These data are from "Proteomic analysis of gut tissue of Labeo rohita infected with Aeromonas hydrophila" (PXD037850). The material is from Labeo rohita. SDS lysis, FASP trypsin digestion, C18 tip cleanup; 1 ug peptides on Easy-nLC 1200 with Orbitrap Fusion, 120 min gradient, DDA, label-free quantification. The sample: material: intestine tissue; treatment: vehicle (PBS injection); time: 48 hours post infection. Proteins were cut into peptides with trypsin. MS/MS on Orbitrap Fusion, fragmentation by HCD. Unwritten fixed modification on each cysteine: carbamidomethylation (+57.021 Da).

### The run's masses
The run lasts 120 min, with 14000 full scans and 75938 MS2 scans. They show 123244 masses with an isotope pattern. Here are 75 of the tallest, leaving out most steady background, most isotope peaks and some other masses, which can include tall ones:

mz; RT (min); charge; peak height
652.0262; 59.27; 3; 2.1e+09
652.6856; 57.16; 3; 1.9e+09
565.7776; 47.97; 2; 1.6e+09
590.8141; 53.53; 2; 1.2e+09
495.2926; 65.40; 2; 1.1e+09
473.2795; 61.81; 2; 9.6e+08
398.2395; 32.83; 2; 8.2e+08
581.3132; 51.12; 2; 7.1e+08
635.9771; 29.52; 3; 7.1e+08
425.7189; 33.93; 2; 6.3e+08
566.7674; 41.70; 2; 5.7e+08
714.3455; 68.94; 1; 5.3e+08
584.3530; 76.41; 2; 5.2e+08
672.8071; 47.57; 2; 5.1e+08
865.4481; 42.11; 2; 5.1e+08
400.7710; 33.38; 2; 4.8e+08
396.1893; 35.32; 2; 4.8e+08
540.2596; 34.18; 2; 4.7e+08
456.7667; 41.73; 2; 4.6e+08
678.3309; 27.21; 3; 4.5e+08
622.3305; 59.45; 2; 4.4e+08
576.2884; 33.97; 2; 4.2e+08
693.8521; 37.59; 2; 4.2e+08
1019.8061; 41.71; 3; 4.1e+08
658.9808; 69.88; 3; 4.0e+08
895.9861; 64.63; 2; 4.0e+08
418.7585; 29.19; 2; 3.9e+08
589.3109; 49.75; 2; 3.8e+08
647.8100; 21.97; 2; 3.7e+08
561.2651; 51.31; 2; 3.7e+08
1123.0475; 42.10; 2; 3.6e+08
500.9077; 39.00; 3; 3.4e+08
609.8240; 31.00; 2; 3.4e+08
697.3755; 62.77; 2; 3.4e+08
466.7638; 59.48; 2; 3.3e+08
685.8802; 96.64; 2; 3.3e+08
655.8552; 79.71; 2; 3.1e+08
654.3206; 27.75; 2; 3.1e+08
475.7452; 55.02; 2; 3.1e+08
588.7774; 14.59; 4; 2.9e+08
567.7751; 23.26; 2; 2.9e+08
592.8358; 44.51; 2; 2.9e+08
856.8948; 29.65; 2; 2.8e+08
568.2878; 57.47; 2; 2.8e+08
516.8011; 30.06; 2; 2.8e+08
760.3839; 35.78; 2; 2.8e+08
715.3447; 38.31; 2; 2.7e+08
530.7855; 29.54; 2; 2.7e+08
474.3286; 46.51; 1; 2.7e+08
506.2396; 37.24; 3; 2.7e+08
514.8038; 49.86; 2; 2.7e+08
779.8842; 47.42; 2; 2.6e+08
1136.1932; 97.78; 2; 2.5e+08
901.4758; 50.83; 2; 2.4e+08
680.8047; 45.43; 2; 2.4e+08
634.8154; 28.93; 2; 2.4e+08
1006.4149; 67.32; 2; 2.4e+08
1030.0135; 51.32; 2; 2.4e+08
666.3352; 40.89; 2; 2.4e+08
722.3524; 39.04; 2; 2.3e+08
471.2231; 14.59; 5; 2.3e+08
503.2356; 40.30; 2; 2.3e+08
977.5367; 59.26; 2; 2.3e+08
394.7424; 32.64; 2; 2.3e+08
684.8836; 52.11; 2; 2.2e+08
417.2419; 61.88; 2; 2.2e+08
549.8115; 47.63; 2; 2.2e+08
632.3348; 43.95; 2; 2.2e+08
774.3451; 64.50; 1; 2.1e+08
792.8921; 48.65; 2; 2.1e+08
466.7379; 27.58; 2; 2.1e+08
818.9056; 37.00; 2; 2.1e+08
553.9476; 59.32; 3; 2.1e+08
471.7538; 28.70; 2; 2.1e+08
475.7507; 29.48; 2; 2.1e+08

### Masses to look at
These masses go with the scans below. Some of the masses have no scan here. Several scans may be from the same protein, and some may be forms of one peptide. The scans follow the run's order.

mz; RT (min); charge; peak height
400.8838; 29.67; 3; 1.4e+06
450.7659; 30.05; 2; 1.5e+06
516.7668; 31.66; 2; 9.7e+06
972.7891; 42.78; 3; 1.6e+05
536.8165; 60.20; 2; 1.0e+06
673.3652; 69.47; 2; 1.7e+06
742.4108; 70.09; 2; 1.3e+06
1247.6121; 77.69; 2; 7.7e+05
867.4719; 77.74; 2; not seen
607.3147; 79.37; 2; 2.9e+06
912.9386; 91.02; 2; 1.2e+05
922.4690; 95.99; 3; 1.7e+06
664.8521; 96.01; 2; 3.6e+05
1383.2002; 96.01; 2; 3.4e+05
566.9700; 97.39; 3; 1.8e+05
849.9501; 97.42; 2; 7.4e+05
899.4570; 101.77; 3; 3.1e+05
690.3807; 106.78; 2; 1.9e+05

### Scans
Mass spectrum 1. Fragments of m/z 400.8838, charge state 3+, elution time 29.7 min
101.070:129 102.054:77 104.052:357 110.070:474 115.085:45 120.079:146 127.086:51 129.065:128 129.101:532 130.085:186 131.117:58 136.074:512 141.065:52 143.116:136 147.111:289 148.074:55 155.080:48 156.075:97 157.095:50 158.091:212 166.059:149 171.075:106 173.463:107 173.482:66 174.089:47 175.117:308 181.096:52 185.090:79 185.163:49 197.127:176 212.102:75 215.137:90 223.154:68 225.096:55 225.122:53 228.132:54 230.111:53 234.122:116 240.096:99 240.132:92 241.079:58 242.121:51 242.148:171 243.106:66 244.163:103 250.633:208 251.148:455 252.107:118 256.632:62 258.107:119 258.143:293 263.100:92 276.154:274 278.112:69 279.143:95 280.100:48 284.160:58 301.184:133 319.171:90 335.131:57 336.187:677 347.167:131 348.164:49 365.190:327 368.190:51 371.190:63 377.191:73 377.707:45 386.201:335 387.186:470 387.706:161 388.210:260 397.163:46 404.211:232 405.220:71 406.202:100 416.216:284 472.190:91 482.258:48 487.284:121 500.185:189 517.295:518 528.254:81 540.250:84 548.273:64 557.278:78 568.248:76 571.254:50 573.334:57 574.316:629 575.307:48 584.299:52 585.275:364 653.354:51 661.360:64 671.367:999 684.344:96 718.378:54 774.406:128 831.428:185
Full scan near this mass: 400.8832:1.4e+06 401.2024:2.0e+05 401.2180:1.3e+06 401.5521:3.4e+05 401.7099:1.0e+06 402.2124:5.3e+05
Matched peaks: 147.111 (y1 +K), 276.154 (y2 +E), 404.211 (y3 +Q), 517.295 (y4 +I), 251.148 (b2 +IH), 365.190 (b3 +N), 528.254 (b4 +Y), 585.275 (b5 +G), 684.344 (b6 +V), 129.101 (y1-H2O), 130.085 (y1-NH3), 258.143 (y2-H2O), 386.201 (y3-H2O), 387.186 (y3-NH3), 348.164 (b3-NH3), 568.248 (b5-NH3), 223.154 (a2), 557.278 (a5), 335.131 (int(NYG)), 371.190 (int(IQE)), 472.190 (int(HNYG)), 101.070 (Imm-Q), 102.054 (Imm-E), 110.070 (Imm-H), 136.074 (Imm-Y)
Call: IHNYGVIQEK (prob. 0.99)
Source protein: Very long-chain specific acyl-CoA dehydrogenase, mitochondrial (ROHU_036796, A0A498MKU0)
Looks chimeric with: MPSVSGPK/2 at m/z 401.71, with 244.163 (y2), 301.184 (y3), 487.284 (y5), 574.316 (y6), 671.367 (y7)

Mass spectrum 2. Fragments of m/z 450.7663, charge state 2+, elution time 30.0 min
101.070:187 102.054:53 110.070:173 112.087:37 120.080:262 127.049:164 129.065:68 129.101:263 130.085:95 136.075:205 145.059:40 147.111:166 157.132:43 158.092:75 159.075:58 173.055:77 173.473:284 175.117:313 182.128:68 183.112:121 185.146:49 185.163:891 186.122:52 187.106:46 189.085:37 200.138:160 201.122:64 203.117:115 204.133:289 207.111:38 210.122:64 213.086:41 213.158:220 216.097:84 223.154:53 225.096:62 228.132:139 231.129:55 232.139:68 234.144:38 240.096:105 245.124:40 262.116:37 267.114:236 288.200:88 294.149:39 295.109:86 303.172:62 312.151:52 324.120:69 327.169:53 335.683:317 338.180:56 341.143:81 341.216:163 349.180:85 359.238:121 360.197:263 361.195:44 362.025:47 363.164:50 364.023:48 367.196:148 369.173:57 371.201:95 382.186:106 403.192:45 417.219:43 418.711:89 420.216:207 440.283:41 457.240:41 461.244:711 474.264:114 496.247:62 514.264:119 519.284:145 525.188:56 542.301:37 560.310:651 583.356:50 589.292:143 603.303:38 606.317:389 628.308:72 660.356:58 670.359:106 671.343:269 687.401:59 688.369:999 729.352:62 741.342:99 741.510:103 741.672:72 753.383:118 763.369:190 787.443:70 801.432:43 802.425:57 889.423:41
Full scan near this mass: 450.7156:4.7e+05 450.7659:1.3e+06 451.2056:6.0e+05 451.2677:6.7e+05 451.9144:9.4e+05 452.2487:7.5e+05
Matched peaks: 175.117 (y1 +R), 232.139 (y2 +G), 303.172 (y3 +A), 360.197 (y4 +G), 461.244 (y5 +T), 560.310 (y6 +V), 688.369 (y7 +Q), 787.443 (y8 +V), 213.158 (b2 +LV), 341.216 (b3 +Q), 440.283 (b4 +V), 158.092 (y1-NH3), 542.301 (y6-H2O), 670.359 (y7-H2O), 671.343 (y7-NH3), 335.683 (y7-H2O++), 185.163 (a2), 129.065 (int(GA)), 159.075 (int(TG)), 183.112 (int(VT-H2O)), 200.138 (int(VQ-CO)), 201.122 (int(VT)), 228.132 (int(VQ)), 101.070 (Imm-Q), 112.087 (Imm-R-NH3)
Call: LVQVTGAGR (prob. 0.99)
Source protein: Serine threonine-kinase Nek5-like isoform X1 (ROHU_009178, A0A498MAK6)
Looks chimeric with: M[+15.9949]FSVASSR/2 at m/z 450.72, with 295.109 (b2), 349.180 (y3), 420.216 (y4), 519.284 (y5), 606.317 (y6), 753.383 (y7)

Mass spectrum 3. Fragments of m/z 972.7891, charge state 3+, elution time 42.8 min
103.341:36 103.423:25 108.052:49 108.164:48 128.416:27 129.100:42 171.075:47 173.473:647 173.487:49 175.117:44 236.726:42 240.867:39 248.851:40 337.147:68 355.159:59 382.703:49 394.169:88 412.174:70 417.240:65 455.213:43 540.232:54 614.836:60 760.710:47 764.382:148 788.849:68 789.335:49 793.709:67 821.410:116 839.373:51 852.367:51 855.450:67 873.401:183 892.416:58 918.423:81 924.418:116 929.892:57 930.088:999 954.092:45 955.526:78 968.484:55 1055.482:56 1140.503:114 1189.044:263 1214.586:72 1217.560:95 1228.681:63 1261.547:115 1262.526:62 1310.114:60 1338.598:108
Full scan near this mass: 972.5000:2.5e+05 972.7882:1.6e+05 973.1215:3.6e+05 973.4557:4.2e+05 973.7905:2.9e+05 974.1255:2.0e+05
Matched peaks: nothing assigned
Call: unknown

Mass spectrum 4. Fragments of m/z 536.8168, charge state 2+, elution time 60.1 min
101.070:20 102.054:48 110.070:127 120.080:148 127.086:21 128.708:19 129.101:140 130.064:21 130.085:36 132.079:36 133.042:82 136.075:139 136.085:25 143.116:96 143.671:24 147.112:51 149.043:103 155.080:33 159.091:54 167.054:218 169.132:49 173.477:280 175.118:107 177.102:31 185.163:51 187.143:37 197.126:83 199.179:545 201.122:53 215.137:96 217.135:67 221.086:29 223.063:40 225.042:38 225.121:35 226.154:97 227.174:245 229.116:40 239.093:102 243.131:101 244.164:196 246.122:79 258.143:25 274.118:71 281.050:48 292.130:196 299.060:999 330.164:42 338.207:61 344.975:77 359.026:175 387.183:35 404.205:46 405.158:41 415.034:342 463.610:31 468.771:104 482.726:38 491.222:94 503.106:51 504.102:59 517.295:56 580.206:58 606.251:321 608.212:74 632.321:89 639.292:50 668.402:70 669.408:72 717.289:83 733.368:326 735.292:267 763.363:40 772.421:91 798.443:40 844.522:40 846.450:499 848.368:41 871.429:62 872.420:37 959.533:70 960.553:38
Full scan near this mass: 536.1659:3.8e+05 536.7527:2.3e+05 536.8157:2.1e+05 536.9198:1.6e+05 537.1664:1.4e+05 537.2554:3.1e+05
Matched peaks: 147.112 (y1 +K), 517.295 (y4 +LQE), 632.321 (y5 +D), 733.368 (y6 +T), 846.450 (y7 +I), 959.533 (y8 +L), 227.174 (b2 +LL), 669.408 (b6), 129.101 (y1-H2O), 130.085 (y1-NH3), 258.143 (y2-H2O), 387.183 (y3-NH3), 199.179 (a2), 330.164 (int(ITD)), 101.070 (Imm-Q), 102.054 (Imm-E)
Call: LLITDLQEK (prob. 0.99)
Source protein: Serine threonine-kinase Nek5-like isoform X1 (ROHU_009178, A0A498MAK6)

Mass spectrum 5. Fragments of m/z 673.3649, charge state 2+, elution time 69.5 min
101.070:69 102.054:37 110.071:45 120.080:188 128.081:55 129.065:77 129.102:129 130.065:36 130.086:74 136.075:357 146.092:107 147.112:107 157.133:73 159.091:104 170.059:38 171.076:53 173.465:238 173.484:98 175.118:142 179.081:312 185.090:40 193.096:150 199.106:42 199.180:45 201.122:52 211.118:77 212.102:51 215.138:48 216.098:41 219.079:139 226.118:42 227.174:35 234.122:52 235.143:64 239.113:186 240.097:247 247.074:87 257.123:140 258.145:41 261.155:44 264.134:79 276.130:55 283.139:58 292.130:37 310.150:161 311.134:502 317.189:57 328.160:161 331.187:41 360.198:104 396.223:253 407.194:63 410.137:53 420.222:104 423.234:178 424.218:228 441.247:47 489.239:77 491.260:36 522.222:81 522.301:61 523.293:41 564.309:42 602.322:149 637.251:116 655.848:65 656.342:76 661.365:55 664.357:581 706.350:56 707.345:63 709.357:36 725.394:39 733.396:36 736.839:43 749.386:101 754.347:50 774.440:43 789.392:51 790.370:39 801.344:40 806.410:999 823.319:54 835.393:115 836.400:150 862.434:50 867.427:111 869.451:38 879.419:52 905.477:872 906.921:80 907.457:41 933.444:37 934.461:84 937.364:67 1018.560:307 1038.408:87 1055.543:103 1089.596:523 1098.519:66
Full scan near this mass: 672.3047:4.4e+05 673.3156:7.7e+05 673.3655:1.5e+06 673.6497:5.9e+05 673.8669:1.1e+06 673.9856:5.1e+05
Matched peaks: 175.118 (y1 +R), 360.198 (y3 +AN), 489.239 (y4 +E), 602.322 (y5 +L), 749.386 (y6 +F), 806.410 (y7 +G), 905.477 (y8 +V), 1018.560 (y9 +I), 1089.596 (y10 +A), 257.123 (b2 +QQ), 328.160 (b3 +A), 441.247 (b4 +I), 789.392 (y7-NH3), 239.113 (b2-H2O), 240.097 (b2-NH3), 310.150 (b3-H2O), 311.134 (b3-NH3), 423.234 (b4-H2O), 424.218 (b4-NH3), 522.301 (b5-H2O), 101.070 (a1), 664.357 (parent-H2O++), 102.054 (Imm-E), 120.080 (Imm-F)
Call: QQAIVGFLEANR (prob. 0.99)
Source protein: SH3 domain-binding glutamic acid-rich-like protein (ROHU_034661, A0A498LCP1)

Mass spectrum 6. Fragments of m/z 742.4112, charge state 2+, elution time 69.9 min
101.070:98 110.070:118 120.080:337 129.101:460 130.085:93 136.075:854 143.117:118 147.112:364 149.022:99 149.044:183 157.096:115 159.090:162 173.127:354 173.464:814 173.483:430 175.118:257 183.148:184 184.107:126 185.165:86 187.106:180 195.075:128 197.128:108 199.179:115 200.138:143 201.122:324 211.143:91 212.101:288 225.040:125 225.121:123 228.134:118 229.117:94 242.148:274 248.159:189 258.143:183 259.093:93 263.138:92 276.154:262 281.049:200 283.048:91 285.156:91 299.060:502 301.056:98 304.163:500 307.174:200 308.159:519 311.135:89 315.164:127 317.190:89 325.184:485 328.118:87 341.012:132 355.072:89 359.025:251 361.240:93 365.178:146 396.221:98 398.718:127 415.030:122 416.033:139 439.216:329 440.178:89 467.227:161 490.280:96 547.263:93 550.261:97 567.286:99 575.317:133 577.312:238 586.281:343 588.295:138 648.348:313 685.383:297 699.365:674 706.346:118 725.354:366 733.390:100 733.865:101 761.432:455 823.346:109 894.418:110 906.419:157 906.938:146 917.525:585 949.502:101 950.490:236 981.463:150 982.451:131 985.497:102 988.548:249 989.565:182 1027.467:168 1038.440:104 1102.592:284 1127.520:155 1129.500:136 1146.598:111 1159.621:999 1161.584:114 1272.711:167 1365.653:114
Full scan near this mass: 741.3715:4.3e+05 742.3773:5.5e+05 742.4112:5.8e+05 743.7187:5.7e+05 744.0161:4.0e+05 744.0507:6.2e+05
Matched peaks: 147.112 (y1 +K), 248.159 (y2 +T), 361.240 (y3 +I), 490.280 (y4 +E), 577.312 (y5 +S), 648.348 (y6 +A), 761.432 (y7 +L), 917.525 (y9 +GV), 988.548 (y10 +A), 1102.592 (y11 +N), 1159.621 (y12 +G), 1272.711 (y13 +L), 685.383 (y14++ +P), 212.101 (b2 +NP), 325.184 (b3 +L), 567.286 (b6 +GNA), 129.101 (y1-H2O), 130.085 (y1-NH3), 195.075 (b2-NH3), 307.174 (b3-H2O), 308.159 (b3-NH3), 365.178 (b4-NH3), 550.261 (b6-NH3), 706.346 (b8-NH3), 184.107 (a2), 733.390 (parent-H2O++), 228.134 (int(AGV)), 285.156 (int(LGN))
Call: NPLGNAGVLASEITK (prob. 0.99)
Source protein: Very long-chain specific acyl-CoA dehydrogenase, mitochondrial (ROHU_036796, A0A498MKU0)

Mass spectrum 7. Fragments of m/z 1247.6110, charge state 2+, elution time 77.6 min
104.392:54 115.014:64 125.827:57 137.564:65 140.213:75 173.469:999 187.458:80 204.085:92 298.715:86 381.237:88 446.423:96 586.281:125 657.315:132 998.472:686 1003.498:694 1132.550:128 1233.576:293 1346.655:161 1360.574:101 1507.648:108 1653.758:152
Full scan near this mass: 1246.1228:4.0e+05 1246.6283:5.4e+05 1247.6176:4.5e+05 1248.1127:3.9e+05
Matched peaks: 1003.498 (y11), 1132.550 (y12 +E), 1233.576 (y13 +T), 1346.655 (y14 +L), 1653.758 (y16 +FC), 586.281 (b6)
Call: LATGENIAAFCLTEPASGSDAASIK (prob. 0.90)
Source protein: Very long-chain specific acyl-CoA dehydrogenase, mitochondrial (ROHU_036796, A0A498MKU0)

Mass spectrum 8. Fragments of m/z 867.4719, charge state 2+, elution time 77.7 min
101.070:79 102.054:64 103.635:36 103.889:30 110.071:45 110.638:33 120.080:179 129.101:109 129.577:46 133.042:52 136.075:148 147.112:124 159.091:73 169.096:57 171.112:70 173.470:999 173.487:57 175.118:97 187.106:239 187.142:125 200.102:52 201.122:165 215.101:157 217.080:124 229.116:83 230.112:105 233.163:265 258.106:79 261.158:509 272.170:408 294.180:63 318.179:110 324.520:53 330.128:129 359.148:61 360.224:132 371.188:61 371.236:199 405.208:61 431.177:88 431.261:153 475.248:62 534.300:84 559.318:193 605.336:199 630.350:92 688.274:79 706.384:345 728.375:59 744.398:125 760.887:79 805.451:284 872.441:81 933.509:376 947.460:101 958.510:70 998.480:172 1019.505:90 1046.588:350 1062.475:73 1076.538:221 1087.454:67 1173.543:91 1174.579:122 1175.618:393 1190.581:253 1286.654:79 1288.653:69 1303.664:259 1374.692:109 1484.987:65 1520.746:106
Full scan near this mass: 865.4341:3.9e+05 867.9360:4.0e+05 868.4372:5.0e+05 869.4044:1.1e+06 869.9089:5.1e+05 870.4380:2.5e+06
Matched peaks: 147.112 (y1 +K), 559.318 (y5), 630.350 (y6 +A), 744.398 (y7 +N), 872.441 (y8 +Q), 1019.505 (y9 +F), 1076.538 (y10 +G), 1190.581 (y11 +N), 1303.664 (y12 +L), 1374.692 (y13 +A), 261.158 (b2 +LF), 360.224 (b3 +V), 431.261 (b4 +A), 1175.618 (b11), 129.101 (y1-H2O), 1173.543 (y11-NH3), 1286.654 (y12-NH3), 233.163 (a2), 318.179 (int(FVA)), 101.070 (Imm-Q), 120.080 (Imm-F)
Call: LFVALNGFQNAGNQLK (prob. 0.99)
Source protein: Very long-chain specific acyl-CoA dehydrogenase, mitochondrial (ROHU_036796, A0A498MKU0)
Looks chimeric with: DVDTQELQVTAYVPR/2 at m/z 867.44, with 175.118 (y1), 215.101 (b2), 272.170 (y2), 330.128 (b3), 371.236 (y3), 431.177 (b4), 534.300 (y4), 605.336 (y5), 688.274 (b6), 706.384 (y6), 805.451 (y7), 933.509 (y8), 1046.588 (y9)

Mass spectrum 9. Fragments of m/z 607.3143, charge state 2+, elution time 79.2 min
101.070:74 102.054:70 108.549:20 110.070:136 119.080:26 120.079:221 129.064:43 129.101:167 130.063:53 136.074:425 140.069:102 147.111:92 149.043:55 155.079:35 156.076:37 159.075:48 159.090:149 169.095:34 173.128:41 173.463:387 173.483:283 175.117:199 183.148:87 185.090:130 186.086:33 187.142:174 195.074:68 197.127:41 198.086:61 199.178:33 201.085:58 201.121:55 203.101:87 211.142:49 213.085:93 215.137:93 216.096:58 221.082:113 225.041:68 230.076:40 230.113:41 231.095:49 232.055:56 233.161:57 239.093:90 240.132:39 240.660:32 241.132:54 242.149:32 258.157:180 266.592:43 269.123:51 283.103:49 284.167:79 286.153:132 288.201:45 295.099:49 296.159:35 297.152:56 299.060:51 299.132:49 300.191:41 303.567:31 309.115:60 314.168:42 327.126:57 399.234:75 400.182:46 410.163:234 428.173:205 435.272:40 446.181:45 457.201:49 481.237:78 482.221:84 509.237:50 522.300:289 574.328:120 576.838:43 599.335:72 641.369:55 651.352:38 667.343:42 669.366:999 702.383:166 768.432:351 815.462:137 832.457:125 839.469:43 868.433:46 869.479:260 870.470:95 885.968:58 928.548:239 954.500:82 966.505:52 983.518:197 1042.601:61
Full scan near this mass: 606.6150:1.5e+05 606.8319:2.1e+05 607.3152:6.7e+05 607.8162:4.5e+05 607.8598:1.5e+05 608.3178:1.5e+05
Matched peaks: 175.117 (y1 +R), 288.201 (y2 +L), 435.272 (y3 +F), 522.300 (y4 +S), 669.366 (y5 +F), 768.432 (y6 +V), 869.479 (y7 +T), 983.518 (y8 +N), 231.095 (b2 +ET), 446.181 (b4 +NT), 651.352 (y5-H2O), 966.505 (y8-NH3), 213.085 (b2-H2O), 327.126 (b3-H2O), 428.173 (b4-H2O), 102.054 (a1), 203.101 (a2), 481.237 (int(VFSF)), 120.079 (Imm-F)
Call: ETNTVFSFLR (prob. 0.99)
Source protein: SH3 domain-binding glutamic acid-rich-like protein (ROHU_034661, A0A498LCP1)

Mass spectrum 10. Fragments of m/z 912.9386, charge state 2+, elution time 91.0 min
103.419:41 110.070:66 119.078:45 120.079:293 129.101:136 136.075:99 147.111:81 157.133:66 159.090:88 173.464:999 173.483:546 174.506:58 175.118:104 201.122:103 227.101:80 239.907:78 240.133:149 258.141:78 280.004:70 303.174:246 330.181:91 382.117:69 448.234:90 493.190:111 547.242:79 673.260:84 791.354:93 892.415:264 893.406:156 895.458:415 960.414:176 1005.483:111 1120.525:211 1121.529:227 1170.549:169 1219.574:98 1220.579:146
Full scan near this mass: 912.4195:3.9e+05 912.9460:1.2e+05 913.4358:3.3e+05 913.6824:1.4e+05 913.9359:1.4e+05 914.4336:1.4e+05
Matched peaks: 175.118 (y1 +R), 303.174 (y2 +Q), 547.242 (y4 +ED), 892.415 (y7 +TML), 1120.525 (y9 +DI), 201.122 (b2 +IS), 330.181 (b3-H2O), 493.190 (int(SFEE)), 120.079 (Imm-F), 1121.529 (y9 13C)
Call: ISFEEVDITMLEDQR (prob. 0.90)
Source protein: SH3 domain-binding glutamic acid-rich-like protein (ROHU_034661, A0A498LCP1)

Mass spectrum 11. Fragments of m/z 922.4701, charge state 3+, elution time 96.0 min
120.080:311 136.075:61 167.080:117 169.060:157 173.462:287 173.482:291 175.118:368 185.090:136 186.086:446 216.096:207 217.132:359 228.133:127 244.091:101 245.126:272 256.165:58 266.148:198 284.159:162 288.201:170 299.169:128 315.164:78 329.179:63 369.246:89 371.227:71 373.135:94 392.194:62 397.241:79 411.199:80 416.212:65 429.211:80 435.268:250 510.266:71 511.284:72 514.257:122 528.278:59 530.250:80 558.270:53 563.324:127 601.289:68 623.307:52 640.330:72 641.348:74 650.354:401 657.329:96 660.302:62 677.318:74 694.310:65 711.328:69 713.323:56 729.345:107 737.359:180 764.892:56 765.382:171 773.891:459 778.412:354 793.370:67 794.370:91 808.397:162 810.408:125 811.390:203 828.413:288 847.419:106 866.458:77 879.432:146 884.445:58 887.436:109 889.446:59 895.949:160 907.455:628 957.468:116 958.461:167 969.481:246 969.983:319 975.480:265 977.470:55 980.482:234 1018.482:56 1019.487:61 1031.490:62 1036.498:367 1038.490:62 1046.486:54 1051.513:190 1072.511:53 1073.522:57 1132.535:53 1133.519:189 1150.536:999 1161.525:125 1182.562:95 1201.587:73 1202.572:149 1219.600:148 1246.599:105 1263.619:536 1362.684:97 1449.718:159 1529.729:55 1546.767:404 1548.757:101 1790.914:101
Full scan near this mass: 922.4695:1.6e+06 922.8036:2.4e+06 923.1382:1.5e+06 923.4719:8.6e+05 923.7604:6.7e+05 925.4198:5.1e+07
Matched peaks: 175.118 (y1 +R), 288.201 (y2 +L), 435.268 (y3 +F), 563.324 (y4 +Q), 650.354 (y5 +S), 778.412 (y6 +Q), 907.455 (y7 +E), 1036.498 (y8 +E), 1150.536 (y9 +N), 1263.619 (y10 +L), 1362.684 (y11 +V), 1449.718 (y12 +S), 1546.767 (y13 +P), 773.891 (y13++), 847.419 (y14++ +F), 895.949 (y15++ +P), 969.481 (y16++ +F), 186.086 (b2 +GQ), 299.169 (b3 +I), 514.257 (b5 +NT), 601.289 (b6 +S), 729.345 (b7 +Q), 828.413 (b8 +V), 975.480 (b9 +F), 1219.600 (b11 +PF), 889.446 (y7-H2O), 1018.482 (y8-H2O), 1132.535 (y9-H2O), 1133.519 (y9-NH3), 1246.599 (y10-NH3), 623.307 (y10-H2O++), 764.892 (y13-H2O++), 765.382 (y13-NH3++), 887.436 (y15-NH3++), 169.060 (b2-NH3), 711.328 (b7-H2O), 810.408 (b8-H2O), 811.390 (b8-NH3), 957.468 (b9-H2O), 958.461 (b9-NH3), 1201.587 (b11-H2O), 1202.572 (b11-NH3), 167.080 (int(PS-H2O)), 185.090 (int(PS)), 216.096 (int(NT)), 217.132 (int(FP-CO)), 228.133 (int(IN)), 244.091 (int(NE)), 245.126 (int(FP)), 266.148 (int(PSV-H2O)), 284.159 (int(PSV)), 315.164 (int(SQV)), 329.179 (int(INT)), 373.135 (int(NEE)), 392.194 (int(FPF)), 397.241 (int(PSVL)), 416.212 (int(INTS)), 429.211 (int(PFPS)), 511.284 (int(PSVLN)), 528.278 (int(PFPSV)), 120.080 (Imm-F), 969.983 (y16++ 13C), 1019.487 (y8-H2O 13C)
Call: GQINTSQVFPFPSVLNEEQSQFLR (prob. 0.99)
Source protein: Very long-chain specific acyl-CoA dehydrogenase, mitochondrial (ROHU_036796, A0A498MKU0)

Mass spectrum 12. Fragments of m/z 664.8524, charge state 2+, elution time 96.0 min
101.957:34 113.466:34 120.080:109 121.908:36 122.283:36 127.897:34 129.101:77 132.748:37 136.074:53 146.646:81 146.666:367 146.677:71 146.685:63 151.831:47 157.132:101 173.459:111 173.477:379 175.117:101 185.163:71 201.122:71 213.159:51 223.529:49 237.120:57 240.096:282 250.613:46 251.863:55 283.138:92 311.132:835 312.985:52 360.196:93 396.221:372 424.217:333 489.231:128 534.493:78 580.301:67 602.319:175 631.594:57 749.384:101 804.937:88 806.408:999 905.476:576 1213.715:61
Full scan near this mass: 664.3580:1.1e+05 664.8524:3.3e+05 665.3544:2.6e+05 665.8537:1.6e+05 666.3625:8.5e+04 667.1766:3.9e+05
Compared with scan 5, the neutral mass is about 17.03 Da lighter. Recurring here: scan 5's y1, y3, y5, y6, y7 and y8. Shifted by that mass: scan 5's b2 to 240.096, b3 to 311.132, b4 to 424.217.
Matched peaks: 175.117 (y1 +R), 360.196 (y3 +AN), 602.319 (y5 +LE), 749.384 (y6 +F), 806.408 (y7 +G), 905.476 (y8 +V), 240.096 (b2 +[-17.0265]-QQ), 311.132 (b3 +A), 424.217 (b4 +I), 580.301 (b6 +VG), 283.138 (a3), 396.221 (a4), 185.163 (int(IV-CO)), 213.159 (int(IV)), 120.080 (Imm-F)
Call: [-17.0265]-QQAIVGFLEANR (prob. 0.99)
Source protein: SH3 domain-binding glutamic acid-rich-like protein (ROHU_034661, A0A498LCP1)

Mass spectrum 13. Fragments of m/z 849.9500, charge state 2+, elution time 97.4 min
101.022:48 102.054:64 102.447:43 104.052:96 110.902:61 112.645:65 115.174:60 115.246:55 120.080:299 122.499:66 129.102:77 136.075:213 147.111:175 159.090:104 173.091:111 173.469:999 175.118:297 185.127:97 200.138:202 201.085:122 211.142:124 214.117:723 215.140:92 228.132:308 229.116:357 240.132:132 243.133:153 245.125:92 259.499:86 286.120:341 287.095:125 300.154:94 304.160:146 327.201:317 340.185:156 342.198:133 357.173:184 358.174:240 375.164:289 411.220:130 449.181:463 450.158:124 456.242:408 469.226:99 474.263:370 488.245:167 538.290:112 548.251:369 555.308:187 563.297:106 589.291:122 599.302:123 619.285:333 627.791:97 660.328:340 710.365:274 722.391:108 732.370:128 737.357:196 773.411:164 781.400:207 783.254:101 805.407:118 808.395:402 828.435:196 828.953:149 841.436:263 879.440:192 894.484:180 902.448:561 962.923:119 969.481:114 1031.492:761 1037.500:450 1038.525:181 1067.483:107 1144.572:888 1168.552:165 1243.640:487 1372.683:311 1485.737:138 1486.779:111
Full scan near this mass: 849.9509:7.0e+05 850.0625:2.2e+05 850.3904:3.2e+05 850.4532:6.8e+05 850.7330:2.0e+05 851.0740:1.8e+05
Matched peaks: 175.118 (y1 +R), 304.160 (y2 +E), 474.263 (y4 +GL), 589.291 (y5 +D), 660.328 (y6 +A), 773.411 (y7 +L), 902.448 (y8 +E), 1031.492 (y9 +E), 1144.572 (y10 +L), 1243.640 (y11 +V), 1372.683 (y12 +E), 214.117 (b2 +VN), 327.201 (b3 +L), 456.242 (b4 +E), 555.308 (b5 +V), 841.436 (parent-NH3++), 300.154 (int(LAD)), 342.198 (int(LEV)), 357.173 (int(NLE)), 102.054 (Imm-E)
Call: VNLEVLEELADGLER (prob. 0.99)
Source protein: Serine threonine-kinase Nek5-like isoform X1 (ROHU_009178, A0A498MAK6)

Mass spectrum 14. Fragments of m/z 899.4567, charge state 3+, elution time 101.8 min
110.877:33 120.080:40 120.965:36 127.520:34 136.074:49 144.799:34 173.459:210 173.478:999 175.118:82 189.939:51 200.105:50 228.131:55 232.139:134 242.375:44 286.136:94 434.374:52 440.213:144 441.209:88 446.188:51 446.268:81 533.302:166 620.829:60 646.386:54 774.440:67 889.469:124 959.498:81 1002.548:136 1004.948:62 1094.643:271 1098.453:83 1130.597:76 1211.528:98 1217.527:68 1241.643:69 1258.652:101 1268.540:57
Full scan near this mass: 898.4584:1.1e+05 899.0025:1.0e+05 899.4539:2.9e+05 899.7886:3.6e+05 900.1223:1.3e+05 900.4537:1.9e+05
Matched peaks: 175.118 (y1 +R), 232.139 (y2 +G), 446.268 (y4 +TI), 533.302 (y5 +S), 646.386 (y6 +L), 774.440 (y7 +Q), 889.469 (y8 +D), 1002.548 (y9 +L), 1130.597 (y10 +Q), 1258.652 (y11 +Q), 286.136 (b3 +DGL), 1098.453 (b11), 1211.528 (b12 +L), 1241.643 (y11-NH3), 620.829 (y11-H2O++)
Call: DGLEDPLDDAGLVQQQLDQLSTIGR (prob. 0.90)
Source protein: Exportin-7 (ROHU_025445, A0A498MMK2)

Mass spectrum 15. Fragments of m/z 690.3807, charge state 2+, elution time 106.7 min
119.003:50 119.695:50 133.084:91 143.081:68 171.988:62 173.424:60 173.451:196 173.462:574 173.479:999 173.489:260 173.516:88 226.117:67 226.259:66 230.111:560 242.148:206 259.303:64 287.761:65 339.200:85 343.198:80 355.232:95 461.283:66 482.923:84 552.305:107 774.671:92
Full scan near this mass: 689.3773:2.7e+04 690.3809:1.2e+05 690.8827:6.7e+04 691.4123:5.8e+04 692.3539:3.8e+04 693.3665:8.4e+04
Matched peaks: 230.111 (y2 +PN), 343.198 (y3 +I), 143.081 (b1 +[+43.0058]-V), 242.148 (b2 +V), 355.232 (b3 +L), 552.305 (b5-H2O), 339.200 (int(PQI))
Call: [+43.0058]-VVLQSLEPQIPN (prob. 0.40)
Source protein: Serine threonine-kinase Nek5-like isoform X1 (ROHU_009178, A0A498MAK6), if the peptide is right

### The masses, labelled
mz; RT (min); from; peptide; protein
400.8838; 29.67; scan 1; IHNYGVIQEK; Very long-chain specific acyl-CoA dehydrogenase, mitochondrial (A0A498MKU0)
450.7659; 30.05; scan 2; LVQVTGAGR; Serine threonine-kinase Nek5-like isoform X1 (A0A498MAK6)
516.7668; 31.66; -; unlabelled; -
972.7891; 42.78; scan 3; unlabelled; -
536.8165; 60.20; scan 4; LLITDLQEK; Serine threonine-kinase Nek5-like isoform X1 (A0A498MAK6)
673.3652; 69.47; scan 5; QQAIVGFLEANR; SH3 domain-binding glutamic acid-rich-like protein (A0A498LCP1)
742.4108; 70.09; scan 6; NPLGNAGVLASEITK; Very long-chain specific acyl-CoA dehydrogenase, mitochondrial (A0A498MKU0)
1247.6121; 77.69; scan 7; LATGENIAAFCLTEPASGSDAASIK; Very long-chain specific acyl-CoA dehydrogenase, mitochondrial (A0A498MKU0)
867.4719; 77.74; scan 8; LFVALNGFQNAGNQLK; Very long-chain specific acyl-CoA dehydrogenase, mitochondrial (A0A498MKU0)
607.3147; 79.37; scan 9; ETNTVFSFLR; SH3 domain-binding glutamic acid-rich-like protein (A0A498LCP1)
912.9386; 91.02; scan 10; ISFEEVDITMLEDQR; SH3 domain-binding glutamic acid-rich-like protein (A0A498LCP1)
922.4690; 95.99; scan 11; GQINTSQVFPFPSVLNEEQSQFLR; Very long-chain specific acyl-CoA dehydrogenase, mitochondrial (A0A498MKU0)
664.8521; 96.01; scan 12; [-17.0265]-QQAIVGFLEANR; SH3 domain-binding glutamic acid-rich-like protein (A0A498LCP1)
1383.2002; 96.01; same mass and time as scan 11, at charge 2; GQINTSQVFPFPSVLNEEQSQFLR; Very long-chain specific acyl-CoA dehydrogenase, mitochondrial (A0A498MKU0)
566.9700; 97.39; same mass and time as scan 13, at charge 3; VNLEVLEELADGLER; Serine threonine-kinase Nek5-like isoform X1 (A0A498MAK6)
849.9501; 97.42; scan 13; VNLEVLEELADGLER; Serine threonine-kinase Nek5-like isoform X1 (A0A498MAK6)
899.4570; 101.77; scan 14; DGLEDPLDDAGLVQQQLDQLSTIGR; Exportin-7 (A0A498MMK2)
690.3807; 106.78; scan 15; [+43.0058]-VVLQSLEPQIPN (only a guess); Serine threonine-kinase Nek5-like isoform X1 (A0A498MAK6), if the peptide is right

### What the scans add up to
- Scans 1, 6, 7, 8 and 11: 5 peptides of Very long-chain specific acyl-CoA dehydrogenase, mitochondrial (ROHU_036796, A0A498MKU0). These scans cover residues 841-864, 966-990, 1134-1143, 1231-1246 and 1254-1268 of its 1415 residues.
- Scans 2, 4 and 13: 3 peptides of Serine threonine-kinase Nek5-like isoform X1 (ROHU_009178, A0A498MAK6). These scans cover residues 218-232, 307-315 and 373-381 of its 474 residues. Scan 15 may belong here too.
- Scans 5, 9, 10 and 12: 3 peptides of SH3 domain-binding glutamic acid-rich-like protein (ROHU_034661, A0A498LCP1). These scans cover residues 13-39 and 80-89 of its 98 residues.